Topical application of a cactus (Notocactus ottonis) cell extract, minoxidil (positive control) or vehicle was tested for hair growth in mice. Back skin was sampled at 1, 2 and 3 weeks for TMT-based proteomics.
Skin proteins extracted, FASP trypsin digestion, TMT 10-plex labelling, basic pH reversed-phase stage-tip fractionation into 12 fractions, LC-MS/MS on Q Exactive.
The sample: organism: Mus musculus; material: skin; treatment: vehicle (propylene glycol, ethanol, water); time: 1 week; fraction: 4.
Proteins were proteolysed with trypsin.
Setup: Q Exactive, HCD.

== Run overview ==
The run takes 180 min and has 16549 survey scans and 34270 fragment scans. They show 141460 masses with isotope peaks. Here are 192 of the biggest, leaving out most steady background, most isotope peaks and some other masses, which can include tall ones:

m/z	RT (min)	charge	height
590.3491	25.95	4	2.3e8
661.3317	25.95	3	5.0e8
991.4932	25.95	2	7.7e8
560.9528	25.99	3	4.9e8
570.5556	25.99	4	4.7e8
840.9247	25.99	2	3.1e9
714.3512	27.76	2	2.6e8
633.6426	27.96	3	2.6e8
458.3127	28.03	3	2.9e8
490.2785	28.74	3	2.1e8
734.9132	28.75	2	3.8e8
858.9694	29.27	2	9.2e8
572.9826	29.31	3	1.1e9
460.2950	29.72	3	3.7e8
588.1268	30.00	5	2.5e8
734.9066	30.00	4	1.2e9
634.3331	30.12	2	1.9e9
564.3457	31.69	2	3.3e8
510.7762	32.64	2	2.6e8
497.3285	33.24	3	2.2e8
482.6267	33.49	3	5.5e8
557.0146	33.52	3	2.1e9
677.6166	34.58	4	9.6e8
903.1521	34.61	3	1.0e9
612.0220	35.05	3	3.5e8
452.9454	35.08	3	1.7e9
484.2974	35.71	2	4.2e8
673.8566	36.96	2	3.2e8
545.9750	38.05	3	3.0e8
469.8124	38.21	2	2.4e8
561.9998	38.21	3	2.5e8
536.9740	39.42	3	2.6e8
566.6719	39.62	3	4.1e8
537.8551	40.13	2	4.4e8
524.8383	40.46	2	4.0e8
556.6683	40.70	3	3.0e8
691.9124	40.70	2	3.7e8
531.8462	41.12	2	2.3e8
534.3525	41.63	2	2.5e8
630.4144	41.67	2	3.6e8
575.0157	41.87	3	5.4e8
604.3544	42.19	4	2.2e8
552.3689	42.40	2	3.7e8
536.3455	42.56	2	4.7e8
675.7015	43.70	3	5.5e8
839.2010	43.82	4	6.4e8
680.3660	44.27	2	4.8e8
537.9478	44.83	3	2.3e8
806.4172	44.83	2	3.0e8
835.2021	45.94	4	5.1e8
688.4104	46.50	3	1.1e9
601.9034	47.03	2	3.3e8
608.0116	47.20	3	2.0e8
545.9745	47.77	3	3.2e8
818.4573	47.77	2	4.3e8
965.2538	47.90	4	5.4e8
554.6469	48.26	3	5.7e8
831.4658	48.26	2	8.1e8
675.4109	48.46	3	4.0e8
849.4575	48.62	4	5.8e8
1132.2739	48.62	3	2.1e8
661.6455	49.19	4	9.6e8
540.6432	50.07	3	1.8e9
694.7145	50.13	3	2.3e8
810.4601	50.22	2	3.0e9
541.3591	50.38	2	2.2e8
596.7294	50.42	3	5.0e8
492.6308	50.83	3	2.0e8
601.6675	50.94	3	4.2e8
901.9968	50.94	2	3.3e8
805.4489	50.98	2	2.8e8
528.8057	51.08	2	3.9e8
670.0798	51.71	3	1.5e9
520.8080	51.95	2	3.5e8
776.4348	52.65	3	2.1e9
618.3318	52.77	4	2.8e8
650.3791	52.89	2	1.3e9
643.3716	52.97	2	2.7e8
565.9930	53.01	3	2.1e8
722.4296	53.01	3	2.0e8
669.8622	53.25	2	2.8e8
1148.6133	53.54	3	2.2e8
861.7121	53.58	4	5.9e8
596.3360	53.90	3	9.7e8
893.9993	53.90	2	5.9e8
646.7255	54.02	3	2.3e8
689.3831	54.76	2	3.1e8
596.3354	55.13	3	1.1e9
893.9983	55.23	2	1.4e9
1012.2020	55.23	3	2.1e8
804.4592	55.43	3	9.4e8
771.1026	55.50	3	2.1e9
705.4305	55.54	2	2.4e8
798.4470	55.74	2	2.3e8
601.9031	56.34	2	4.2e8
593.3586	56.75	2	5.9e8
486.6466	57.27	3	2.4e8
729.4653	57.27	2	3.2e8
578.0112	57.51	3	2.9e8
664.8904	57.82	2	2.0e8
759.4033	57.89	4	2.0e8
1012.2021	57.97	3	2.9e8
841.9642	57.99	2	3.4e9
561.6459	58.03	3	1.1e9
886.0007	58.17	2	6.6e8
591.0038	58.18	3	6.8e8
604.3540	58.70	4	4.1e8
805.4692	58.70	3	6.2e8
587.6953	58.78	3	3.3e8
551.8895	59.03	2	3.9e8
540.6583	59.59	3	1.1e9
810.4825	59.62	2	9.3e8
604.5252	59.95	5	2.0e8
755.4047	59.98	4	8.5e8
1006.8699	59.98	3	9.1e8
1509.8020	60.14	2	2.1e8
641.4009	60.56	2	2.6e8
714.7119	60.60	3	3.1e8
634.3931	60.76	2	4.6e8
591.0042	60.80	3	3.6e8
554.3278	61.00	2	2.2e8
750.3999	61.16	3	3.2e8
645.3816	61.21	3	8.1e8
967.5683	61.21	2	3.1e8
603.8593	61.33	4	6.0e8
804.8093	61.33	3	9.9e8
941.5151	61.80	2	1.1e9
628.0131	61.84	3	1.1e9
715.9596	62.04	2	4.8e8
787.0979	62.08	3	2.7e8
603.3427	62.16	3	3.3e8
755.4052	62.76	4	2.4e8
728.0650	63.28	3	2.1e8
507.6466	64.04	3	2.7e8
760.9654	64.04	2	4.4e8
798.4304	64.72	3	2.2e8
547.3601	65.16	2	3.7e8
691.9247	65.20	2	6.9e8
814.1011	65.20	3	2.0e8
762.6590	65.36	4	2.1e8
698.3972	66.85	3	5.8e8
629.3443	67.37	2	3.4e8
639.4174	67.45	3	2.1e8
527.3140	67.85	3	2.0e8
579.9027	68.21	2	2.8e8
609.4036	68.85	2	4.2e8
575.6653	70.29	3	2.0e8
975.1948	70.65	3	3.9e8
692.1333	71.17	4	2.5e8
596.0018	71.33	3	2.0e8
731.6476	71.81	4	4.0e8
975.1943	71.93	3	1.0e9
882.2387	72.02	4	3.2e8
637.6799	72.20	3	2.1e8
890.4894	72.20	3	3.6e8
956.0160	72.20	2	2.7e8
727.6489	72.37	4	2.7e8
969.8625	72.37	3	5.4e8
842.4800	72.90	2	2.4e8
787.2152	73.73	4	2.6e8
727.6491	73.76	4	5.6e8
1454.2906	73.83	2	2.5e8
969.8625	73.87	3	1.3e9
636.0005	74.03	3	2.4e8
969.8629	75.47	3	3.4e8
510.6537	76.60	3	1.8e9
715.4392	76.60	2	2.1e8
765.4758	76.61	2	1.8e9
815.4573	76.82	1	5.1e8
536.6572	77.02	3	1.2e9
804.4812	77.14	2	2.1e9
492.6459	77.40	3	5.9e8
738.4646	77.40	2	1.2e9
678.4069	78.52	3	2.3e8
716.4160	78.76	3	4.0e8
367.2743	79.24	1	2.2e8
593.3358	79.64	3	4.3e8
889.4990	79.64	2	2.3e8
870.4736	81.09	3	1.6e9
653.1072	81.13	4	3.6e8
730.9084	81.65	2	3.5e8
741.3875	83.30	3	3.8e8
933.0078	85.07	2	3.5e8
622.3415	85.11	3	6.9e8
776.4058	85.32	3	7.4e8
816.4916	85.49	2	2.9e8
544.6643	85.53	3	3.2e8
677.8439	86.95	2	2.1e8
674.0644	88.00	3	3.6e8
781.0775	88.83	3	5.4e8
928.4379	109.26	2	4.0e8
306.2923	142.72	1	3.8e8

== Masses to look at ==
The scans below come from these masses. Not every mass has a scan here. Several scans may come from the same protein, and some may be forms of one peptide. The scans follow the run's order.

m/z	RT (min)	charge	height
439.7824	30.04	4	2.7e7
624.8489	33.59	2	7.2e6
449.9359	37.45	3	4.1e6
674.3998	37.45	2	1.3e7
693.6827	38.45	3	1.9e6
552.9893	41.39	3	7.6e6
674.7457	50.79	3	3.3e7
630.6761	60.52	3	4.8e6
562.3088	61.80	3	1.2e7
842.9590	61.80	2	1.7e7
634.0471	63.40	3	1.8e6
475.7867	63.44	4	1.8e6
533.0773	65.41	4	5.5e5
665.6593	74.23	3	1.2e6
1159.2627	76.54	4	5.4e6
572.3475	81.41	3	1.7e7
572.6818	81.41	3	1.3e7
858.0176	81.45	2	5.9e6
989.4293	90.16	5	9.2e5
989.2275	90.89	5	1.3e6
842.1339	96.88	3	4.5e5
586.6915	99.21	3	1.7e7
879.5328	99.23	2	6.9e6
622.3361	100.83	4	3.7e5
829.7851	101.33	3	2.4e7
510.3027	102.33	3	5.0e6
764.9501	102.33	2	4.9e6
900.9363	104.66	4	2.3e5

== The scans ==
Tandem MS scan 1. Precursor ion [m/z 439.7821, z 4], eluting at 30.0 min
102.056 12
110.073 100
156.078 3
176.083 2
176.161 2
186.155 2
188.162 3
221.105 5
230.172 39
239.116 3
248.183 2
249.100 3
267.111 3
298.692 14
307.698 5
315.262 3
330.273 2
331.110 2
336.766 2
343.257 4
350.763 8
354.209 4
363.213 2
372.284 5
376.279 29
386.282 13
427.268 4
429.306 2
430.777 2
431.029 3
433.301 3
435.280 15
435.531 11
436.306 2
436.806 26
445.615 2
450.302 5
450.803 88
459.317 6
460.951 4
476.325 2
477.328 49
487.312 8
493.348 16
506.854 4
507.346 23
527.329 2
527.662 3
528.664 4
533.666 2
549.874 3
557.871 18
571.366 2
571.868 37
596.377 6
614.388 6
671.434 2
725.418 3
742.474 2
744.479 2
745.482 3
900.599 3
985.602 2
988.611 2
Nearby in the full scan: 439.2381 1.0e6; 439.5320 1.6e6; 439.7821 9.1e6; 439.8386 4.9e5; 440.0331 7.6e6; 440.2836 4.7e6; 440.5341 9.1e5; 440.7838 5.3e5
First choice: [TMT6plex]-LK[TMT6plex]AEIEHTK[TMT6plex]
Match confidence: secure, 99%
Protein: Keratin, type II cuticular Hb4 (Krt84, Q99M73, Mus musculus) (or a close relative)
Peak assignments: H immonium 110.07; b4++ 450.80; y2 477.33; tag ion 230.17; b6++ 571.87; y1 376.28; b5++ 507.35; precursor-H2O++++ 435.28; y3-H2O++ 298.69; b3++ 386.28; E immonium 102.06; precursor-NH3++++ 435.53; b2++ 350.76; y3 614.39; y2-H2O 459.32; y3-H2O 596.38; y3++ 307.70; internal HT-H2O 221.11; b8+++ 460.95; b1 343.26; b7+++ 427.27; internal EH 267.11; b4 900.60; internal HT 239.12; y4-H2O 725.42; internal EH-H2O 249.10; a1 315.26; y4-H2O++ 363.21; internal K[TMT6plex]AEI 671.43; internal K[TMT6plex]A 429.31

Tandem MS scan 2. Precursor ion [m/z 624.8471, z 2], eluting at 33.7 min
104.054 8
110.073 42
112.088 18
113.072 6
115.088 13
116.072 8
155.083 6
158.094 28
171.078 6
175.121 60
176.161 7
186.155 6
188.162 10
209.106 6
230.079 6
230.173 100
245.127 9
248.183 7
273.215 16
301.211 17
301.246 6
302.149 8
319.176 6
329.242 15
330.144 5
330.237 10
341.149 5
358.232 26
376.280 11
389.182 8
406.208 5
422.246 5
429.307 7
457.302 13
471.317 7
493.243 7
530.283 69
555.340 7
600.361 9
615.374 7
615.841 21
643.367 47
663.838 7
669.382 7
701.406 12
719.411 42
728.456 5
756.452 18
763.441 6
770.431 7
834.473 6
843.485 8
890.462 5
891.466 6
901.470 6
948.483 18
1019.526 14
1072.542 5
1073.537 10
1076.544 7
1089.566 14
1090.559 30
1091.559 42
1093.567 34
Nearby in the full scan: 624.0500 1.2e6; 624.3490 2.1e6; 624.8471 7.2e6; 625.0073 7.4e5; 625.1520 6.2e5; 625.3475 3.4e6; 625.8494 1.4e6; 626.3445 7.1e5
First choice: [TMT6plex]-AGGDLLSSGSR
Match confidence: secure, 99%
Protein: Keratin, type II cuticular Hb4 (Krt84, Q99M73, Mus musculus) (or a close relative)
Peak assignments: tag ion 230.17; b4 530.28; y1 175.12; b5 643.37; y7 719.41; y1-NH3 158.09; b2 358.23; precursor-H2O++ 615.84; b6 756.45; y10 948.48; R-NH3 immonium 112.09; b1 301.21; a1 273.22; y7-H2O 701.41; a2 330.24; y2-NH3 245.13; y3-NH3 302.15; y4-NH3 389.18; b7 843.49; a5 615.37; y5 493.24; y9 891.47; y3 319.18; internal GGD 230.08; y4 406.21; a6 728.46

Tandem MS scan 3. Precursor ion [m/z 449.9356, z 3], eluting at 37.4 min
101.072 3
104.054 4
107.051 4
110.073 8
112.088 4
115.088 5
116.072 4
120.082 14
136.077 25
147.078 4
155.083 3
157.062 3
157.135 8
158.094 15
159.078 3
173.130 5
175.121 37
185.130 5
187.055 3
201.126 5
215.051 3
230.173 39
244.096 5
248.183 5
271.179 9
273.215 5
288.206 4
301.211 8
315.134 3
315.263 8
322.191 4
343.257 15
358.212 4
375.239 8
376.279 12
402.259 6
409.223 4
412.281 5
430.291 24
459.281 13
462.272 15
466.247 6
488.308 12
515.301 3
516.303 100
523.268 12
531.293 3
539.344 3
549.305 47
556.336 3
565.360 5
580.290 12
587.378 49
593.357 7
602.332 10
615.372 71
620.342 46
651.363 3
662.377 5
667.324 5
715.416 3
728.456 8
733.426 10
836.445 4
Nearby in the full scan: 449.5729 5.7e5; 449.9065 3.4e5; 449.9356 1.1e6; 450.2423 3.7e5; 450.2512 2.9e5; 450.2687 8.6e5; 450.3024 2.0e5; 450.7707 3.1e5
First choice: [TMT6plex]-ATGGVLASSSLR
Match confidence: secure, 99%
Protein: Keratin, type II cuticular Hb4 (Krt84, Q99M73, Mus musculus) (or a close relative)
Peak assignments: b4 516.30; b5 615.37; a5 587.38; y5 549.31; y6 620.34; tag ion 230.17; y1 175.12; y1-NH3 158.09; y4 462.27; b3 459.28; a4 488.31; y6-H2O 602.33; y7 733.43; y2-NH3 271.18; internal LA-CO 157.14; b1 301.21; b6 728.46; y3 375.24; b2 402.26; internal SL-CO 173.13; internal SL 201.13; internal LA 185.13; a1 273.22; y3-NH3 358.21; y2 288.21; R-NH3 immonium 112.09; internal TG 159.08; y7-H2O 715.42; y5-H2O 531.29
Apparently also in the isolation window: [TMT6plex]-ISYSSGGGSFR (3+, m/z 449.57): y2 322.19; y3 409.22; b2 430.29; y4 466.25; y5 523.27; y6 580.29; b3 593.36; y7 667.32

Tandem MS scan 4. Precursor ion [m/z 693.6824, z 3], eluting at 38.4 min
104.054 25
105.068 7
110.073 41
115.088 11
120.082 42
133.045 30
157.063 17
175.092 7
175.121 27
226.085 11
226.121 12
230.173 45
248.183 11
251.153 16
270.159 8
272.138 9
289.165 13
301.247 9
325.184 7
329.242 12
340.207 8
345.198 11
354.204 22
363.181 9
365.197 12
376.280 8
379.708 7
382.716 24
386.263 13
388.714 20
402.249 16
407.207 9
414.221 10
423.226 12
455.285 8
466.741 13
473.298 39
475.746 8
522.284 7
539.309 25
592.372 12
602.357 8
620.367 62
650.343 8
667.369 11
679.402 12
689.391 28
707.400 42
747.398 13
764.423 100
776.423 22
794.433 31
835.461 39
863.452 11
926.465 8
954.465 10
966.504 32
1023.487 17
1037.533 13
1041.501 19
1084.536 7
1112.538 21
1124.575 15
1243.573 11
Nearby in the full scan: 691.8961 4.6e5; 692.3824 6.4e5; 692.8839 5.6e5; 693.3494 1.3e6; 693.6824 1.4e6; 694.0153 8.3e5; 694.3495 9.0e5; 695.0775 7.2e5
First choice: [TMT6plex]-VGSFSSC[Carbamidomethyl]SAMAPQHLNR with an M+1 precursor
Match confidence: secure, 99%
Protein: Keratin, type II cuticular Hb4 (Krt84, Q99M73, Mus musculus) (or a close relative)
Peak assignments: y6 764.42; b4 620.37; tag ion 230.17; F immonium 120.08; b5 707.40; H immonium 110.07; b3 473.30; y7 835.46; y8 966.50; b6 794.43; C(cam) immonium 133.05; b5-H2O 689.39; y1 175.12; y4 539.31; M immonium 104.05; y6++ 382.72; b6-H2O 776.42; b9 1112.54; b8 1041.50; b8-H2O 1023.49; internal HL 251.15; y3 402.25; y10 1124.58; y6-NH3 747.40; y9 1037.53; y2 289.17; b2 386.26; internal PQ 226.12; b1 329.24; a4 592.37; a5 679.40; internal HLN 365.20; y5 667.37; b10 1243.57; b7 954.47; a1 301.25; y2-NH3 272.14; internal PQH 363.18; y5-NH3 650.34; y4++ 270.16; a7 926.47; b4-H2O 602.36; b3-H2O 455.29; a9 1084.54; y4-NH3 522.28

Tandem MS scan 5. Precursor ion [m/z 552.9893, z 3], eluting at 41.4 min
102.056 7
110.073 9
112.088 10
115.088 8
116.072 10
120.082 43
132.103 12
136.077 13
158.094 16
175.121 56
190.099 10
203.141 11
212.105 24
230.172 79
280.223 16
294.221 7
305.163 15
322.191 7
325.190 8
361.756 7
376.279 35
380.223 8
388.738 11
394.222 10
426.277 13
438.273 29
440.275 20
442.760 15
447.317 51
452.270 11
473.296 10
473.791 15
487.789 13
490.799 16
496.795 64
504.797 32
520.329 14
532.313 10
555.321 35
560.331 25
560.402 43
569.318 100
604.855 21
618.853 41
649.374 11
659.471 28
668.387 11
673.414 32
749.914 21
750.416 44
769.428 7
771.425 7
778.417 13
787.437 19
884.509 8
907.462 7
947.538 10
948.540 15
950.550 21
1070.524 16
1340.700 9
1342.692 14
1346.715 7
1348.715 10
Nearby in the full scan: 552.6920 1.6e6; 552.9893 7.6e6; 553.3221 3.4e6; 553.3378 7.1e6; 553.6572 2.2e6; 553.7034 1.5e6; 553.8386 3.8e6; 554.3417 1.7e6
First choice: [TMT6plex]-K[TMT6plex]YEEEVVFR
Match confidence: secure, 99%
Protein: Keratin, type II cuticular Hb4 (Krt84, Q99M73, Mus musculus) (or a close relative)
Peak assignments: b5++ 569.32; tag ion 230.17; y1 175.12; F immonium 120.08; b6++ 618.85; b4++ 504.80; b3++ 440.28; y8 1070.52; y1-NH3 158.09; y2-NH3 305.16; y4 520.33; Y immonium 136.08; y6 778.42; b7++ 668.39; y5 649.37; R-NH3 immonium 112.09; y5++ 325.19; b1++ 294.22; y2 322.19; y7 907.46; E immonium 102.06

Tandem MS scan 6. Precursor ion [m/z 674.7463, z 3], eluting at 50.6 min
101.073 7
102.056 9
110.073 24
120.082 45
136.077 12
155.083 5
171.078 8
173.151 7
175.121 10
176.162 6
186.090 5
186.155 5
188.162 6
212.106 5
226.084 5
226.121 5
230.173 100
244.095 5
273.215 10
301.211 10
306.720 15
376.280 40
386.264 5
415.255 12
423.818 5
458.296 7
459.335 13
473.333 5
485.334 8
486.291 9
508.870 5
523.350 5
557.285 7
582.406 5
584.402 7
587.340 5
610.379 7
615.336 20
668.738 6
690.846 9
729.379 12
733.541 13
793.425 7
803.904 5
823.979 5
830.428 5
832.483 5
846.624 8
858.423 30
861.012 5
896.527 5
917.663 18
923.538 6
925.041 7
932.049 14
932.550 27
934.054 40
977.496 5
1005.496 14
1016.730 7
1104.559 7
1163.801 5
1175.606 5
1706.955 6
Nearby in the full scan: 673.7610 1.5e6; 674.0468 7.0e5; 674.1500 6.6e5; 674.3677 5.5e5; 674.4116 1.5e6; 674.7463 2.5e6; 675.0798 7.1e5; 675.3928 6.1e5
First choice: [TMT6plex]-ANAENEFVALK[TMT6plex]K[TMT6plex] with an M+1 precursor
Match confidence: secure, 99%
Protein: Keratin, type II cuticular Hb4 (Krt84, Q99M73, Mus musculus) (or a close relative)
Peak assignments: tag ion 230.17; F immonium 120.08; y1 376.28; b6 858.42; b4 615.34; y4 917.66; b7 1005.50; y2 733.54; y4++ 459.34; b5 729.38; b2 415.26; a1 273.22; b1 301.21; E immonium 102.06; b3 486.29; y3 846.62; a3 458.30; y5 1016.73; b8 1104.56; precursor-NH3+++ 668.74; a4 587.34; y6++ 582.41; internal NA 186.09; y3++ 423.82; internal EN-H2O 226.08; y11++ 861.01; b9 1175.61; y5++ 508.87; a7 977.50; a6 830.43; internal EN 244.10; y6 1163.80

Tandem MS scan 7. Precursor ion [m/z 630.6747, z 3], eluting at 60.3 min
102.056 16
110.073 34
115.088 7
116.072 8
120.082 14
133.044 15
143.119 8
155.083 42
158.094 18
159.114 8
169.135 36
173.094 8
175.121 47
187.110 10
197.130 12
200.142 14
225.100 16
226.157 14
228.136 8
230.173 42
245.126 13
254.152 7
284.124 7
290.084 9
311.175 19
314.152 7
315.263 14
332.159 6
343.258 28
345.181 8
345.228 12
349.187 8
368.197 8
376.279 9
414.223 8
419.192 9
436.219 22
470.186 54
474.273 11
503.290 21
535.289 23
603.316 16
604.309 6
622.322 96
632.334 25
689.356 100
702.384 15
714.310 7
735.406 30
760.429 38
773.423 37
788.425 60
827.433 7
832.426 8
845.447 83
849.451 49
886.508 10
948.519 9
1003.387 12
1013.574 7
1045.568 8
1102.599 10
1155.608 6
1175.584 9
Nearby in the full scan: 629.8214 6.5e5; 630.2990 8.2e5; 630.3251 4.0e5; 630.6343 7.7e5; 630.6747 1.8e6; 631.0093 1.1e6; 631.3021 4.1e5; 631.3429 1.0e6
First choice: [TMT6plex]-IC[Carbamidomethyl]EGVGPVNISVSSSR
Match confidence: favoured, 75%
Other possibilities: [TMT6plex]-LC[Carbamidomethyl]EGVGPVNISVSSSR (outside chance, 25%)
The sequence fits with Ile and with Leu.
Protein: Keratin, type II cuticular Hb4 (Krt84, Q99M73, Mus musculus) (or a close relative)
Peak assignments, taking the likeliest candidate: b4 689.36; y6 622.32; b6 845.45; b5 788.43; y8 849.45; y1 175.12; internal GP 155.08; tag ion 230.17; a5 760.43; internal PV-CO 169.14; y7 735.41; b1 343.26; b3 632.33; y5 535.29; y4 436.22; b2 503.29; internal PVN 311.18; y1-NH3 158.09; E immonium 102.06; C(cam) immonium 133.04; a1 315.26; internal NI-CO 200.14; y2-NH3 245.13; internal PV 197.13; y11 1102.60; internal SV 187.11; y9 948.52; internal C[Carbamidomethyl]E 290.08; y4-NH3 419.19; internal SV-CO 159.11; internal NI 228.14; y8-NH3 832.43; internal GPVN 368.20; y10 1045.57; y3 349.19; internal VGP 254.15; b6-H2O 827.43; y3-NH3 332.16; b9 1155.61; y6-H2O 604.31

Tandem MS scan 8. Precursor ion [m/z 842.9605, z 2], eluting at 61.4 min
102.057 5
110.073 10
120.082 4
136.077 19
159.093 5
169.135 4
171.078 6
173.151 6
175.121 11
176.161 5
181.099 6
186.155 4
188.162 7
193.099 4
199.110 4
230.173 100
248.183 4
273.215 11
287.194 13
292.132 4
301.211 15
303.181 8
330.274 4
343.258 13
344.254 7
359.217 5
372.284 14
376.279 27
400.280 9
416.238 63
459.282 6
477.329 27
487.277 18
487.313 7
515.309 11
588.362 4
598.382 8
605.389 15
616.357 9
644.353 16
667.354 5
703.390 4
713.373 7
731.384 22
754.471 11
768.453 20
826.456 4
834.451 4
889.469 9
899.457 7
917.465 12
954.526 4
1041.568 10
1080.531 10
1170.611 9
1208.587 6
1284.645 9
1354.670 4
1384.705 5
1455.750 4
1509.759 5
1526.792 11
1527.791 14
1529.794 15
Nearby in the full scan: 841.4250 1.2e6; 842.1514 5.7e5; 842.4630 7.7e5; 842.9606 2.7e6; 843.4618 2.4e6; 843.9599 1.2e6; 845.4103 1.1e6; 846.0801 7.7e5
First choice: [TMT6plex]-ADVESWYQTK[TMT6plex]
Match confidence: secure, 99%
Protein: Keratin, type II cuticular Hb4 (Krt84, Q99M73, Mus musculus) (or a close relative)
Peak assignments: tag ion 230.17; b2 416.24; y1 376.28; y2 477.33; b5 731.38; y4 768.45; Y immonium 136.08; b4 644.35; y3 605.39; b1 301.21; b6 917.47; b3 515.31; a1 273.22; b7 1080.53; y6 1041.57; a6 889.47; y7 1170.61; a4 616.36; b5-H2O 713.37; b6-H2O 899.46; a3 487.31; b8 1208.59; W immonium 159.09; y9 1384.71; E immonium 102.06; y5 954.53; precursor-NH3++ 834.45; y3-NH3 588.36; internal YQ 292.13; a5 703.39

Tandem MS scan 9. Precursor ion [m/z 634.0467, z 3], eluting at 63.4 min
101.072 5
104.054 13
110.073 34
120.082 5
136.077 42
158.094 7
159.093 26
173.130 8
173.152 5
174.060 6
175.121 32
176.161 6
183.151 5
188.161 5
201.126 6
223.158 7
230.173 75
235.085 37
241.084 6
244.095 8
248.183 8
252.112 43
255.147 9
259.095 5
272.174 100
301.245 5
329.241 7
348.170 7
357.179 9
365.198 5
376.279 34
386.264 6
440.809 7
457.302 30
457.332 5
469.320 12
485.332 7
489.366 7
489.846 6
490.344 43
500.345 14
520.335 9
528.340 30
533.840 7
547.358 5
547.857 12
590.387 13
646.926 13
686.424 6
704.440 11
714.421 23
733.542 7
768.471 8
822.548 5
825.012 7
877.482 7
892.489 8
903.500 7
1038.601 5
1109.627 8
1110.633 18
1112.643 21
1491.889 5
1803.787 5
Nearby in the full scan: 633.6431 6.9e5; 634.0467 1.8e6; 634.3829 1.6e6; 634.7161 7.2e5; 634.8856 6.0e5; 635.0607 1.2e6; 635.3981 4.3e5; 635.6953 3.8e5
First choice: NHLQDILEGFK[TMT6plex]K[TMT6plex]
Match confidence: secure, 99%
Protein: Keratin, type II cuticular Hb4 (Krt84, Q99M73, Mus musculus) (or a close relative)
Peak assignments: tag ion 230.17; b2 252.11; b2-NH3 235.09; y1 376.28; H immonium 110.07; y7++ 646.93; y6++ 590.39; y4++ 469.32; y8++ 704.44; internal LQD 357.18; y9++ 768.47; y10++ 825.01; y2 733.54; y5++ 533.84; b3-NH3 348.17; y3++ 440.81; Q immonium 101.07; F immonium 120.08; b3 365.20

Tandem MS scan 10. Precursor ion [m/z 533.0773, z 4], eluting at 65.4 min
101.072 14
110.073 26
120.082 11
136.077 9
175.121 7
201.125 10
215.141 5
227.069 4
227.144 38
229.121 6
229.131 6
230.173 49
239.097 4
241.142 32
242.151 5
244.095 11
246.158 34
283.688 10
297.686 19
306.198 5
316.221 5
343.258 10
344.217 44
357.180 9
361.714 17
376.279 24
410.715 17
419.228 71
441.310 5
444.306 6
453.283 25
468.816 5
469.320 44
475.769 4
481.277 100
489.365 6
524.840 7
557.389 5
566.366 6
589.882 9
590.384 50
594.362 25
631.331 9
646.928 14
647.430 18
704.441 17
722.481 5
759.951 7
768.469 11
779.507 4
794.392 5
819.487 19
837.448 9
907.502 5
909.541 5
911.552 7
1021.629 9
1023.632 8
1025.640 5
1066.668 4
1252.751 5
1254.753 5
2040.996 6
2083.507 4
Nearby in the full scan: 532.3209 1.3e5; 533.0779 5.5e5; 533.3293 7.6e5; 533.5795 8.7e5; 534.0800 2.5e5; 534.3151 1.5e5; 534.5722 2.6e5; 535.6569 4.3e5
Compared with scan 9, this peptide measures about 229.16 Da heavier. Recurring here: scan 9's y1, y4++, y6++, y7++, y8++ and y9++. Shifted by that mass: scan 9's b2 to 481.28, b3 to 594.36.
First choice: [TMT6plex]-NHLQDILEGFK[TMT6plex]K[TMT6plex]
Match confidence: secure, 99%
Protein: Keratin, type II cuticular Hb4 (Krt84, Q99M73, Mus musculus) (or a close relative)
Peak assignments: b2 481.28; b5++ 419.23; y6++ 590.38; tag ion 230.17; y4++ 469.32; b1 344.22; b2++ 241.14; H immonium 110.07; a2 453.28; b3 594.36; y1 376.28; b3++ 297.69; y7++ isotope 647.43; y8++ 704.44; b5-NH3++ 410.72; b4++ 361.71; y7++ 646.93; Q immonium 101.07; internal QD 244.10; y9++ 768.47; F immonium 120.08; internal DI-CO 201.13; internal LQD 357.18; b5 837.45; y5-H2O++ 524.84; y9-NH3++ 759.95; a3 566.37; internal DI 229.12; internal LQ 242.15; a1 316.22; y5 1066.67; b6++ 475.77

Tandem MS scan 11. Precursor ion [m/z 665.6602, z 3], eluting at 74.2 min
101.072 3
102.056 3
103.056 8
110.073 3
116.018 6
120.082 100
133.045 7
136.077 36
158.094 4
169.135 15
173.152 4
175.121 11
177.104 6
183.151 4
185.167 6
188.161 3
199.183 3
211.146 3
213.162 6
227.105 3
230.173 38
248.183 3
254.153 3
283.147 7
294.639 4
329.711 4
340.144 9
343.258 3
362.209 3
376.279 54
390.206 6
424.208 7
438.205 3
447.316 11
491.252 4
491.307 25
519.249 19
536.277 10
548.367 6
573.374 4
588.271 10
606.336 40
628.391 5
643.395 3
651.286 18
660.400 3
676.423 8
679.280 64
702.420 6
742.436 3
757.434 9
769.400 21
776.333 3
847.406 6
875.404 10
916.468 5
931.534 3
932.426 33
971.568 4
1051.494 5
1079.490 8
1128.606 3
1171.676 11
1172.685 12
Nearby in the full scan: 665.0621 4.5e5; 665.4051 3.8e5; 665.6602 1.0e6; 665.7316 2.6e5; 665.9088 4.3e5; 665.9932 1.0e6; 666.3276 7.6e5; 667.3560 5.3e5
First choice: [TMT6plex]-C[Carbamidomethyl]EC[Carbamidomethyl]PVGFFYN[Deamidated]DK[TMT6plex]
Match confidence: secure, 99%
Protein: Fibrillin-1 (Fbn1, Q61554, Mus musculus)
Peak assignments: F immonium 120.08; b3 679.28; y1 376.28; y3 606.34; tag ion 230.17; Y immonium 136.08; b6 932.43; y2 491.31; y4 769.40; b2 519.25; a3 651.29; b5 875.40; b7 1079.49; C(cam) immonium 133.05; b1 390.21; a5 847.41; y5 916.47; a7 1051.49; a2 491.25; E immonium 102.06; a1 362.21; internal PVG 254.15; b4 776.33

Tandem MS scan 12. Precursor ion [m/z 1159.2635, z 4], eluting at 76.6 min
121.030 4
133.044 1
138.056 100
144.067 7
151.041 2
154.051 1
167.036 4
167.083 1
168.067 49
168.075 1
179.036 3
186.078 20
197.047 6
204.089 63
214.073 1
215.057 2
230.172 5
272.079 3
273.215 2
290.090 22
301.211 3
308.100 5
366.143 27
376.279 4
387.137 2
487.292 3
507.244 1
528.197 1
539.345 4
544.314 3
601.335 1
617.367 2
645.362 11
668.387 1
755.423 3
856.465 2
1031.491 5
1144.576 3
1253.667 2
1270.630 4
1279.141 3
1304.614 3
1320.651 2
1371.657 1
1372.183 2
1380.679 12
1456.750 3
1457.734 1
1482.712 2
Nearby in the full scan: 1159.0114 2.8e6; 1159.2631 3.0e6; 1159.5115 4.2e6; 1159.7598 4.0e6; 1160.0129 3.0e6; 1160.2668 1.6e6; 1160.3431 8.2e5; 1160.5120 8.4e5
First choice: [TMT6plex]-AWGTPC[Carbamidomethyl]ELC[Carbamidomethyl]PSVNTSEYK[TMT6plex] plus an N-glycan near 2077 Da; its composition is open
Match confidence: probable, 90%
Protein: Fibrillin-1 (Fbn1, Q61554, Mus musculus)
Peak assignments: ox HexNAc fragment 138.06; ox HexNAc 204.09; ox HexNAc-2H2O 168.07; ox HexHexNAc 366.14; ox HexNAc-H2O 186.08; Y1++ 1380.68; b4 645.36; ox HexNAc fragment 144.07; b7 1031.49; tag ion 230.17; y1 376.28; y2 539.35; b1 301.21; b8 1144.58; b9 1304.61; Y0++ 1279.14; y4 755.42; b2 487.29; b3 544.31; a4 617.37; y9 1253.67; y5 856.47; internal PC[Carbamidomethyl]E 387.14; a1 273.22; ox Hex2HexNAc 528.20; C(cam) immonium 133.04; y3 668.39

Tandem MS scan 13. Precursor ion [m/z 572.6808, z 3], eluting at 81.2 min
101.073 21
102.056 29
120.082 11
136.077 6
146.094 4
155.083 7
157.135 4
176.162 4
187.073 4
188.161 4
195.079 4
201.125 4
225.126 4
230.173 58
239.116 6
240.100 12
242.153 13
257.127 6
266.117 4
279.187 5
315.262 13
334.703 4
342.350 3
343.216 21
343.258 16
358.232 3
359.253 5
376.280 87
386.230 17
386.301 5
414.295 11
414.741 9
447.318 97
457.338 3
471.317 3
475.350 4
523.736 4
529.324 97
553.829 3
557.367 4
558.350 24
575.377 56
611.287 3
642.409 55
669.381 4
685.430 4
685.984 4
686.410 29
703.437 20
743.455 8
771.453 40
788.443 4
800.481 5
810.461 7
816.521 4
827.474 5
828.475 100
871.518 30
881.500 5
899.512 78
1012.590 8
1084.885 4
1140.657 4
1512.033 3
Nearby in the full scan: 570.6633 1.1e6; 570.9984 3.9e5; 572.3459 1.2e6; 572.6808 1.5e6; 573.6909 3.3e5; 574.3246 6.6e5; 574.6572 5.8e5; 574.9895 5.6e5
First choice: [TMT6plex]-LADLEGALQQAK[TMT6plex] with an M+1 precursor
Match confidence: secure, 99%
Protein: Keratin, type II cuticular Hb4 (Krt84, Q99M73, Mus musculus) (or a close relative)
Peak assignments: b6 828.48; b3 529.32; y2 447.32; y1 376.28; b7 899.51; tag ion 230.17; y3 575.38; b4 642.41; b5 771.45; a7 871.52; y4-NH3 686.41; E immonium 102.06; y3-NH3 558.35; Q immonium 101.07; y4 703.44; b1 343.26; a1 315.26; internal LQ 242.15; b2 414.30; a5 743.46; b8 1012.59; b6-H2O 810.46; internal QQ 257.13; y1-NH3 359.25; a6 800.48; b7-H2O 881.50; a2 386.30; internal AD 187.07; y5 816.52; y4-H2O 685.43; b9 1140.66; y3-H2O 557.37

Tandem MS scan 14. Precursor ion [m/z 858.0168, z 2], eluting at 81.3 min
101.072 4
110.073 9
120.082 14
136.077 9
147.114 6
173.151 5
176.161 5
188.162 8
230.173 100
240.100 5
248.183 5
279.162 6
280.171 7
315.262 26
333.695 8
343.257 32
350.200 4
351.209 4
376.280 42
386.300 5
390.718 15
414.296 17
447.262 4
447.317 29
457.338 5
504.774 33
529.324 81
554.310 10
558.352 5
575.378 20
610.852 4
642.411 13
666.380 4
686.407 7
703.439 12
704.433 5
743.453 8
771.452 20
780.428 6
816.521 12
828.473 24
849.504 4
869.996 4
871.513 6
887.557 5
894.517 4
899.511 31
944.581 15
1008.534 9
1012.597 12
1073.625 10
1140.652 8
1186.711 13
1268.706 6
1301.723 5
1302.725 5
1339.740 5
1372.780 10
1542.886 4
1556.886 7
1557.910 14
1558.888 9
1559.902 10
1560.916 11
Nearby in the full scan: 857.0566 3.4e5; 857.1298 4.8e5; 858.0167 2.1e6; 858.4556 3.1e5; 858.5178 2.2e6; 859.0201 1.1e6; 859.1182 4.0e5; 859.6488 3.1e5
First choice: [TMT6plex]-LADLEGALQQAK[TMT6plex]
Match confidence: secure, 99%
Protein: Keratin, type II cuticular Hb4 (Krt84, Q99M73, Mus musculus) (or a close relative)
Peak assignments: tag ion 230.17; b3 529.32; y1 376.28; b1 343.26; b7 899.51; y2 447.32; a1 315.26; b6 828.47; b5 771.45; y3 575.38; b2 414.30; y7 944.58; y9 1186.71; b4 642.41; y4 703.44; b8 1012.60; y5 816.52; y8 1073.63; y11 1372.78; b9 1140.65; a5 743.45; y4-NH3 686.41; b10 1268.71; a7 871.51; a2 386.30; y6 887.56; y3-NH3 558.35; Q immonium 101.07; precursor-NH3++ 849.50

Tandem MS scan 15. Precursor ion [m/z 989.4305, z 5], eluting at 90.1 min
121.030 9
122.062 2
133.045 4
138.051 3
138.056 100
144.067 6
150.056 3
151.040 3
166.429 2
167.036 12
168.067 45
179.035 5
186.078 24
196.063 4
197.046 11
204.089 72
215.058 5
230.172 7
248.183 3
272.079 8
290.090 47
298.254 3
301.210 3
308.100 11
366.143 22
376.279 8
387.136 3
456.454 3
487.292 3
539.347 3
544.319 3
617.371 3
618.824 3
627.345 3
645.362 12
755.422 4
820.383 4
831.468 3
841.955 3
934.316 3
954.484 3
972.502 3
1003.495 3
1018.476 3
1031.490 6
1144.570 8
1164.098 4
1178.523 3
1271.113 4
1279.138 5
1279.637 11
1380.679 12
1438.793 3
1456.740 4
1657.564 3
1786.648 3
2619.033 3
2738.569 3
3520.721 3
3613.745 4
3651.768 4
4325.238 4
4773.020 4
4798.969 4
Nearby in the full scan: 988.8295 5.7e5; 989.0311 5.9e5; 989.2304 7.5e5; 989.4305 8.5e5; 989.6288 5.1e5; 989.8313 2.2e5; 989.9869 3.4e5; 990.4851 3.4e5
First choice: [TMT6plex]-AWGTPC[Carbamidomethyl]ELC[Carbamidomethyl]PSVNTSEYK[TMT6plex], glycosylated (about 2385 Da of glycan, composition uncertain), taking the precursor as the M+1 isotope peak
Match confidence: probable, 90%
Protein: Fibrillin-1 (Fbn1, Q61554, Mus musculus)
Peak assignments: ox HexNAc fragment 138.06; ox HexNAc 204.09; ox HexNAc-2H2O 168.07; ox HexNAc-H2O 186.08; ox HexHexNAc 366.14; b4 645.36; Y1++ 1380.68; Y0++ isotope 1279.64; b8 1144.57; y1 376.28; tag ion 230.17; ox HexNAc fragment 144.07; b7 1031.49; Y0++ 1279.14; y4 755.42; C(cam) immonium 133.05; y2 539.35; internal PC[Carbamidomethyl]E 387.14; a7 1003.50; b1 301.21; b3 544.32; b2 487.29; a4 617.37; b4-H2O 627.35; y9-NH3++ 618.82

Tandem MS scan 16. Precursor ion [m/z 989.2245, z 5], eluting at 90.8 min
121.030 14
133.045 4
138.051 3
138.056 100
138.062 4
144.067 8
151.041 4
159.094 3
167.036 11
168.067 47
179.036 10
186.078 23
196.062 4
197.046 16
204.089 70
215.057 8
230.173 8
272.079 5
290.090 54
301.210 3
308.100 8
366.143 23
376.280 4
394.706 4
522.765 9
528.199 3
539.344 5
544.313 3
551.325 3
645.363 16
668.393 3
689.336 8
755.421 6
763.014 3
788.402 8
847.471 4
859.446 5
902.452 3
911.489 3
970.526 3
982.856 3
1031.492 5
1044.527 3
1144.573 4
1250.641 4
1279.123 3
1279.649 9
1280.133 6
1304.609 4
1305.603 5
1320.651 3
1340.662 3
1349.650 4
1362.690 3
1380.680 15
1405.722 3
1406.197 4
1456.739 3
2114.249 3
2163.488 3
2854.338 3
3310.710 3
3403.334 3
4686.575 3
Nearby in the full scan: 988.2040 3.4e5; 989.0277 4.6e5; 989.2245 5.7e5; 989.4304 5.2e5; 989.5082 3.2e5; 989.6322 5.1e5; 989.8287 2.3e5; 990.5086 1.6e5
First choice: not identified

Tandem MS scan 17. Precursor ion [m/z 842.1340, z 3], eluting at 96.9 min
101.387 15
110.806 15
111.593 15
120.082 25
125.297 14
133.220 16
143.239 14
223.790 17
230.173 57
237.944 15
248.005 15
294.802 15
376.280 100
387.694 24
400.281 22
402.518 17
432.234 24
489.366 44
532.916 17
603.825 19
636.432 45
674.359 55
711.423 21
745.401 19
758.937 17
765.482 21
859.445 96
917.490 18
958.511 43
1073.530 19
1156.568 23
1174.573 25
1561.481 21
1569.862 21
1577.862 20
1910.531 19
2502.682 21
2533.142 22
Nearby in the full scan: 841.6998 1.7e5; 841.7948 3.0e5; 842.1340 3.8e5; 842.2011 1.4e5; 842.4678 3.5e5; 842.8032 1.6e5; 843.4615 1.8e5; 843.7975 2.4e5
First choice: [TMT6plex]-SDLEANVDTLIQETEFLK[TMT6plex] with an M+1 precursor
Match confidence: secure, 99%
Protein: Keratin, type II cuticular Hb4 (Krt84, Q99M73, Mus musculus) (or a close relative)
Peak assignments: y1 376.28; b6 859.45; tag ion 230.17; b4 674.36; y3 636.43; y2 489.37; b7 958.51; b9 1174.57; F immonium 120.08; b2 432.23; b9-H2O 1156.57; y4 765.48; b5 745.40; b8 1073.53

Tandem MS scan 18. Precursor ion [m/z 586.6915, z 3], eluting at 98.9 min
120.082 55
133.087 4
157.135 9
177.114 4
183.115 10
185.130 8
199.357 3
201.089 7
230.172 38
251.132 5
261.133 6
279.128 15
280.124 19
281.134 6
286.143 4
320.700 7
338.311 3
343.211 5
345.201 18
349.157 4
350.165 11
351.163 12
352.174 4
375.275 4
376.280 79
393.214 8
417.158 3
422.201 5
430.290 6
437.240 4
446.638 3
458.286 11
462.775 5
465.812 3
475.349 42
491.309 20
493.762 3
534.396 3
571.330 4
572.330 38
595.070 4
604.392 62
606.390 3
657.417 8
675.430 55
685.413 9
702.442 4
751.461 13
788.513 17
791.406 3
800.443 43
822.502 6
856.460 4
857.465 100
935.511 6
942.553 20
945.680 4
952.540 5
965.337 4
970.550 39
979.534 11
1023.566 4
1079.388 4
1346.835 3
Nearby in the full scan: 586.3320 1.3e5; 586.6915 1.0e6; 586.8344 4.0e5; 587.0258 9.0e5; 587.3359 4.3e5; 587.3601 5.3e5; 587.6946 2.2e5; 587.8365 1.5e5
First choice: [TMT6plex]-DLNLDGIIAEVK[TMT6plex]
Match confidence: secure, 99%
Protein: Keratin, type II cuticular Hb4 (Krt84, Q99M73, Mus musculus) (or a close relative)
Peak assignments: b6 857.47; y1 376.28; y3 604.39; y4 675.43; b5 800.44; y2 475.35; b7 970.55; tag ion 230.17; b3 572.33; a7 942.55; b1 345.20; y5 788.51; b2 458.29; b4 685.41; internal IA-CO 157.14; internal IA 185.13; y4-H2O 657.42; internal AE 201.09; a2 430.29; b7-H2O 952.54; internal LDG 286.14

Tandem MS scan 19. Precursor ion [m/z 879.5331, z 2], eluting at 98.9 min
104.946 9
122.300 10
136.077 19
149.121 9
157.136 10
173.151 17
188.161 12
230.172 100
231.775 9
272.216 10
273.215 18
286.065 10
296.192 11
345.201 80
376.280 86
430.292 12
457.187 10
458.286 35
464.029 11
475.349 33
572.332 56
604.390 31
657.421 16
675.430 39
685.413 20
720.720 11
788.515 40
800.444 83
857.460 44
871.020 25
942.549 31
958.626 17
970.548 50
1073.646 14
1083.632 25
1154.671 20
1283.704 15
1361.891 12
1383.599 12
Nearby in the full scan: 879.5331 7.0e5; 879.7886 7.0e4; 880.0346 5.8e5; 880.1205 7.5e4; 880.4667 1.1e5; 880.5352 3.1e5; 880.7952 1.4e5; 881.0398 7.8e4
The same neutral mass as scan 18, at another charge and at about the same time. The peaks in common include scan 18's b5, b6, b7, y1, y2, y3, y4 and y5.
First choice: [TMT6plex]-DLNLDGIIAEVK[TMT6plex]
Match confidence: secure, 99%
Protein: Keratin, type II cuticular Hb4 (Krt84, Q99M73, Mus musculus) (or a close relative)
Peak assignments: tag ion 230.17; y1 376.28; b5 800.44; b1 345.20; b3 572.33; b7 970.55; b6 857.46; y5 788.52; y4 675.43; b2 458.29; y2 475.35; y3 604.39; a7 942.55; precursor-NH3++ 871.02; b8 1083.63; b4 685.41; b9 1154.67; y7 958.63; y4-H2O 657.42; b10 1283.70; y8 1073.65; a2 430.29

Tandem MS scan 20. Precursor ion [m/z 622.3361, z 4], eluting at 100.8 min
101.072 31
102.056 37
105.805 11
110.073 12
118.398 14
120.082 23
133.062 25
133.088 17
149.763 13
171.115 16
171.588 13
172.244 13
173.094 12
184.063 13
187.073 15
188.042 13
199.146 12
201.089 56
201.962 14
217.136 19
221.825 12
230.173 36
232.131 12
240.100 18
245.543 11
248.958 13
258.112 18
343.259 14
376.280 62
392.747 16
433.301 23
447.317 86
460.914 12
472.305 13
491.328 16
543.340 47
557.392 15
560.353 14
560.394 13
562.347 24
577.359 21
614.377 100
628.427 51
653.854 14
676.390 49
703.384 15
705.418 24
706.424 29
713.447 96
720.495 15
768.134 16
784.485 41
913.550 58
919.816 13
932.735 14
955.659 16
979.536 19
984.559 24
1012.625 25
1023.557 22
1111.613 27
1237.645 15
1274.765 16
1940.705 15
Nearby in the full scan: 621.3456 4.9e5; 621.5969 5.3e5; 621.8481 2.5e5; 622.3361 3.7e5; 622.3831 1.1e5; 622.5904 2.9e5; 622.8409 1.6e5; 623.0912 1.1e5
First choice: [TMT6plex]-LEAAVAEAEQQGEAALNDAK[TMT6plex]
Match confidence: probable, 90%
Protein: Keratin, type II cuticular Hb4 (Krt84, Q99M73, Mus musculus) (or a close relative)
Peak assignments: b4 614.38; b5 713.45; y2 447.32; y1 376.28; y4 676.39; b3 543.34; b6 784.49; E immonium 102.06; tag ion 230.17; Q immonium 101.07; y3 562.35; b8 984.56; internal GEA 258.11; internal GEA-H2O 240.10; b1 343.26; b2 472.31

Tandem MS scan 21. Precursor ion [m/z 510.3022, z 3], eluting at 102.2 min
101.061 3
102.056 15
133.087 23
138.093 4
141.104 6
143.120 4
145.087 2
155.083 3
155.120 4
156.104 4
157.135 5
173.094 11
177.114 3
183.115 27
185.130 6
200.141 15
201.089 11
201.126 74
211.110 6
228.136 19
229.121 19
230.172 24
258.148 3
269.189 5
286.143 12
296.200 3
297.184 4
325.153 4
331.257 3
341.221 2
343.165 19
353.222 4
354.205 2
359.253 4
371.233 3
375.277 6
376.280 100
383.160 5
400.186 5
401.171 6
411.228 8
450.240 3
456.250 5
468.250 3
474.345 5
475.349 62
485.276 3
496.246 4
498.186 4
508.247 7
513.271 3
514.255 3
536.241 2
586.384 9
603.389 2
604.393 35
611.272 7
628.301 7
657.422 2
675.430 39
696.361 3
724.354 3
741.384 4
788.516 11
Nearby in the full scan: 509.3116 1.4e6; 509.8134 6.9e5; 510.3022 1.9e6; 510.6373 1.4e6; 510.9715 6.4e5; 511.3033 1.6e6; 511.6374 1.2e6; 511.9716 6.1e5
Against scan 19, this peptide measures about 229.17 Da lighter. Recurring here: scan 19's y1, y2, y3, y4 and y5. Shifted by that mass: that scan's b2 to 229.12, b3 to 343.17, b4 to 456.25, b6 to 628.30, b7 to 741.38.
First choice: DLNLDGIIAEVK[TMT6plex]
Match confidence: secure, 99%
Protein: Keratin, type II cuticular Hb4 (Krt84, Q99M73, Mus musculus) (or a close relative)
Peak assignments: y1 376.28; a2 201.13; y2 475.35; y4 675.43; y3 604.39; tag ion 230.17; internal LN 228.14; b3 343.17; b2 229.12; internal LN-CO 200.14; E immonium 102.06; internal LDG 286.14; internal AE 201.09; internal AE-CO 173.09; y5 788.52; y3-H2O 586.38; b6 628.30; b6-NH3 611.27; internal IA 185.13; b2-H2O 211.11; internal IA-CO 157.14; internal NLDG 400.19; b4 456.25; b7 741.38; b3-H2O 325.15; y1-NH3 359.25; b7-NH3 724.35; internal LNL 341.22; y4-H2O 657.42

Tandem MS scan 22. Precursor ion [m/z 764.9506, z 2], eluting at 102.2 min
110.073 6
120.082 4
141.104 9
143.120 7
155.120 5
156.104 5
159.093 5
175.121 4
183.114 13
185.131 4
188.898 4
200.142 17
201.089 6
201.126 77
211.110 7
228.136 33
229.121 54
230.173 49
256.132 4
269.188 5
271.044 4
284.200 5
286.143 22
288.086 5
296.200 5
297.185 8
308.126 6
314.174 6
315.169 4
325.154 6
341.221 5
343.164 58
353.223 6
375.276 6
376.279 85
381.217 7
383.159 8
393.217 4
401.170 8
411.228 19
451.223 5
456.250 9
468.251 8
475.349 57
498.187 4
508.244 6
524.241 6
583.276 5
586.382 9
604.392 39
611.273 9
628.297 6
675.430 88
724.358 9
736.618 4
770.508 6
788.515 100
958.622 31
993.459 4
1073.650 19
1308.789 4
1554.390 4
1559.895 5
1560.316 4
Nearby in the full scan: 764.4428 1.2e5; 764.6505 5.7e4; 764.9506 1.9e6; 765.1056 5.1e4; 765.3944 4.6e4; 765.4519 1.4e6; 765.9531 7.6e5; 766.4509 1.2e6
The same neutral mass as scan 21, in a different charge state and at about the same time. Shared peaks include scan 21's b3, b4, b6, y1, y2, y3, y4 and y5.
First choice: DLNLDGIIAEVK[TMT6plex]
Match confidence: secure, 99%
Protein: Keratin, type II cuticular Hb4 (Krt84, Q99M73, Mus musculus) (or a close relative)
Peak assignments: y5 788.52; y4 675.43; y1 376.28; a2 201.13; b3 343.16; y2 475.35; b2 229.12; tag ion 230.17; y3 604.39; internal LN 228.14; y7 958.62; internal LDG 286.14; y8 1073.65; internal LN-CO 200.14; b6-NH3 611.27; b7-NH3 724.36; b4 456.25; y3-H2O 586.38; b2-H2O 211.11; y5-H2O 770.51; b6 628.30; internal IAE 314.17; b3-H2O 325.15; internal AE 201.09; internal GII 284.20; internal LNL 341.22; internal IA 185.13; a3 315.17

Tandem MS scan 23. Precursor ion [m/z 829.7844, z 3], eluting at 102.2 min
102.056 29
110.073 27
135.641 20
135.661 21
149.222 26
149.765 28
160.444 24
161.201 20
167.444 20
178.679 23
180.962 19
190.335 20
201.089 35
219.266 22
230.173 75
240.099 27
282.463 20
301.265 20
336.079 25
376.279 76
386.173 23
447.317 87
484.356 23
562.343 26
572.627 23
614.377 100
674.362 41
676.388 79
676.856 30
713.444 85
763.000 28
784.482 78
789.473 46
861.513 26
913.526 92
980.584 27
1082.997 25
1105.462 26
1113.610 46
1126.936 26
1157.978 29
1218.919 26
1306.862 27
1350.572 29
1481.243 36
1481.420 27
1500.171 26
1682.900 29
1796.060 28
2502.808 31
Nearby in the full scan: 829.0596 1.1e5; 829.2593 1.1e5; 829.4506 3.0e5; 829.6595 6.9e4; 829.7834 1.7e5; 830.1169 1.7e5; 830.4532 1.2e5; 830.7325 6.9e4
First choice: [TMT6plex]-LEAAVAEAEQQGEAALNDAK[TMT6plex] with an M+1 precursor
Match confidence: secure, 98%
Protein: Keratin, type II cuticular Hb4 (Krt84, Q99M73, Mus musculus) (or a close relative)
Peak assignments: b4 614.38; b7 913.53; y2 447.32; b5 713.44; y4 676.39; b6 784.48; y1 376.28; tag ion 230.17; y5 789.47; b9 1113.61; E immonium 102.06; y3 562.34; internal EQQ 386.17

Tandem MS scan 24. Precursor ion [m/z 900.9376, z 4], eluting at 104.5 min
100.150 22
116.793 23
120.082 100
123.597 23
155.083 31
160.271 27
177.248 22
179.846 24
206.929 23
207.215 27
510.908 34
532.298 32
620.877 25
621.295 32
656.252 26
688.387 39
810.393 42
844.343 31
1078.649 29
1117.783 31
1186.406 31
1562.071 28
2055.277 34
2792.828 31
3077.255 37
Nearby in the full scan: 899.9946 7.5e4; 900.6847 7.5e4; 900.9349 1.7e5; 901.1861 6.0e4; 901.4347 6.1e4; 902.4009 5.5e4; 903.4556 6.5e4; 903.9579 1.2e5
First choice: [TMT6plex]-ASSGVGLGFGAGGC[Carbamidomethyl]PSYGFGGPGFGGPGFGGPGFGYR with an M+2 precursor
Match confidence: uncertain, 60%
Other possibilities: none of these (uncertain, 40%)
Protein: Keratin, type II cuticular Hb4 (Krt84, Q99M73, Mus musculus) (or a close relative), if the peptide is right
Peak assignments: F immonium 120.08; y8 810.39; b6 688.39; b4 532.30

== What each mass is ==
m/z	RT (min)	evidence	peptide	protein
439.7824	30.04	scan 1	[TMT6plex]-LK[TMT6plex]AEIEHTK[TMT6plex]	Krt84 (or a close relative)
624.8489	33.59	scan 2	[TMT6plex]-AGGDLLSSGSR	Krt84 (or a close relative)
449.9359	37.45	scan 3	[TMT6plex]-ATGGVLASSSLR	Krt84 (or a close relative)
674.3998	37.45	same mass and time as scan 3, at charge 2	[TMT6plex]-ATGGVLASSSLR	Krt84 (or a close relative)
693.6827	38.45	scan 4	[TMT6plex]-VGSFSSC[Carbamidomethyl]SAMAPQHLNR with an M+1 precursor	Krt84 (or a close relative)
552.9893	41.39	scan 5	[TMT6plex]-K[TMT6plex]YEEEVVFR	Krt84 (or a close relative)
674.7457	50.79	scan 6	[TMT6plex]-ANAENEFVALK[TMT6plex]K[TMT6plex] with an M+1 precursor	Krt84 (or a close relative)
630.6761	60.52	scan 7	[TMT6plex]-IC[Carbamidomethyl]EGVGPVNISVSSSR (I or L uncertain)	Krt84 (or a close relative)
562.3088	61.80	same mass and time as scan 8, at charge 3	[TMT6plex]-ADVESWYQTK[TMT6plex]	Krt84 (or a close relative)
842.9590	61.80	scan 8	[TMT6plex]-ADVESWYQTK[TMT6plex]	Krt84 (or a close relative)
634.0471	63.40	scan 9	NHLQDILEGFK[TMT6plex]K[TMT6plex]	Krt84 (or a close relative)
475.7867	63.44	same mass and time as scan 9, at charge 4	NHLQDILEGFK[TMT6plex]K[TMT6plex]	Krt84 (or a close relative)
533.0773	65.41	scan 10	[TMT6plex]-NHLQDILEGFK[TMT6plex]K[TMT6plex]	Krt84 (or a close relative)
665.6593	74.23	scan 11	[TMT6plex]-C[Carbamidomethyl]EC[Carbamidomethyl]PVGFFYN[Deamidated]DK[TMT6plex]	Fbn1
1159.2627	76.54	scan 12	[TMT6plex]-AWGTPC[Carbamidomethyl]ELC[Carbamidomethyl]PSVNTSEYK[TMT6plex] carrying about 2077 Da of N-glycan of unsettled composition	Fbn1
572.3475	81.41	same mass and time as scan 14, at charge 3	[TMT6plex]-LADLEGALQQAK[TMT6plex]	Krt84 (or a close relative)
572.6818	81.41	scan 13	[TMT6plex]-LADLEGALQQAK[TMT6plex] with an M+1 precursor	Krt84 (or a close relative)
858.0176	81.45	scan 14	[TMT6plex]-LADLEGALQQAK[TMT6plex]	Krt84 (or a close relative)
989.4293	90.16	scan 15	[TMT6plex]-AWGTPC[Carbamidomethyl]ELC[Carbamidomethyl]PSVNTSEYK[TMT6plex], glycosylated (about 2385 Da of glycan, composition uncertain), taking the precursor as the M+1 isotope peak	Fbn1
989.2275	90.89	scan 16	unknown	-
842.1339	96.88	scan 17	[TMT6plex]-SDLEANVDTLIQETEFLK[TMT6plex] with an M+1 precursor	Krt84 (or a close relative)
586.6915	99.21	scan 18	[TMT6plex]-DLNLDGIIAEVK[TMT6plex]	Krt84 (or a close relative)
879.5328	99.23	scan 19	[TMT6plex]-DLNLDGIIAEVK[TMT6plex]	Krt84 (or a close relative)
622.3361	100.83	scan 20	[TMT6plex]-LEAAVAEAEQQGEAALNDAK[TMT6plex]	Krt84 (or a close relative)
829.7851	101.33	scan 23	[TMT6plex]-LEAAVAEAEQQGEAALNDAK[TMT6plex] with an M+1 precursor	Krt84 (or a close relative)
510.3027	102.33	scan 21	DLNLDGIIAEVK[TMT6plex]	Krt84 (or a close relative)
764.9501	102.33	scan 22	DLNLDGIIAEVK[TMT6plex]	Krt84 (or a close relative)
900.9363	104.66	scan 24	[TMT6plex]-ASSGVGLGFGAGGC[Carbamidomethyl]PSYGFGGPGFGGPGFGGPGFGYR with an M+2 precursor (uncertain)	Krt84 (or a close relative), if the peptide is right

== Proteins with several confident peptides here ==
- Scans 1, 2, 3, 4, 5, 6, 7, 8, 9, 10, 13, 14, 17, 18, 19, 20, 21, 22 and 23: 13 peptides of Keratin, type II cuticular Hb4 (Krt84, Q99M73, Mus musculus). These scans cover residues 14-30, 248-280, 290-307, 335-346, 358-367, 399-407, 413-432, 435-446, 484-499 and 530-552 of its 603 residues. Scan 24 may belong here too.
- Scans 11, 12 and 15: 2 peptides of Fibrillin-1 (Fbn1, Q61554, Mus musculus). These scans cover residues 1571-1588 and 1793-1804 of its 2873 residues.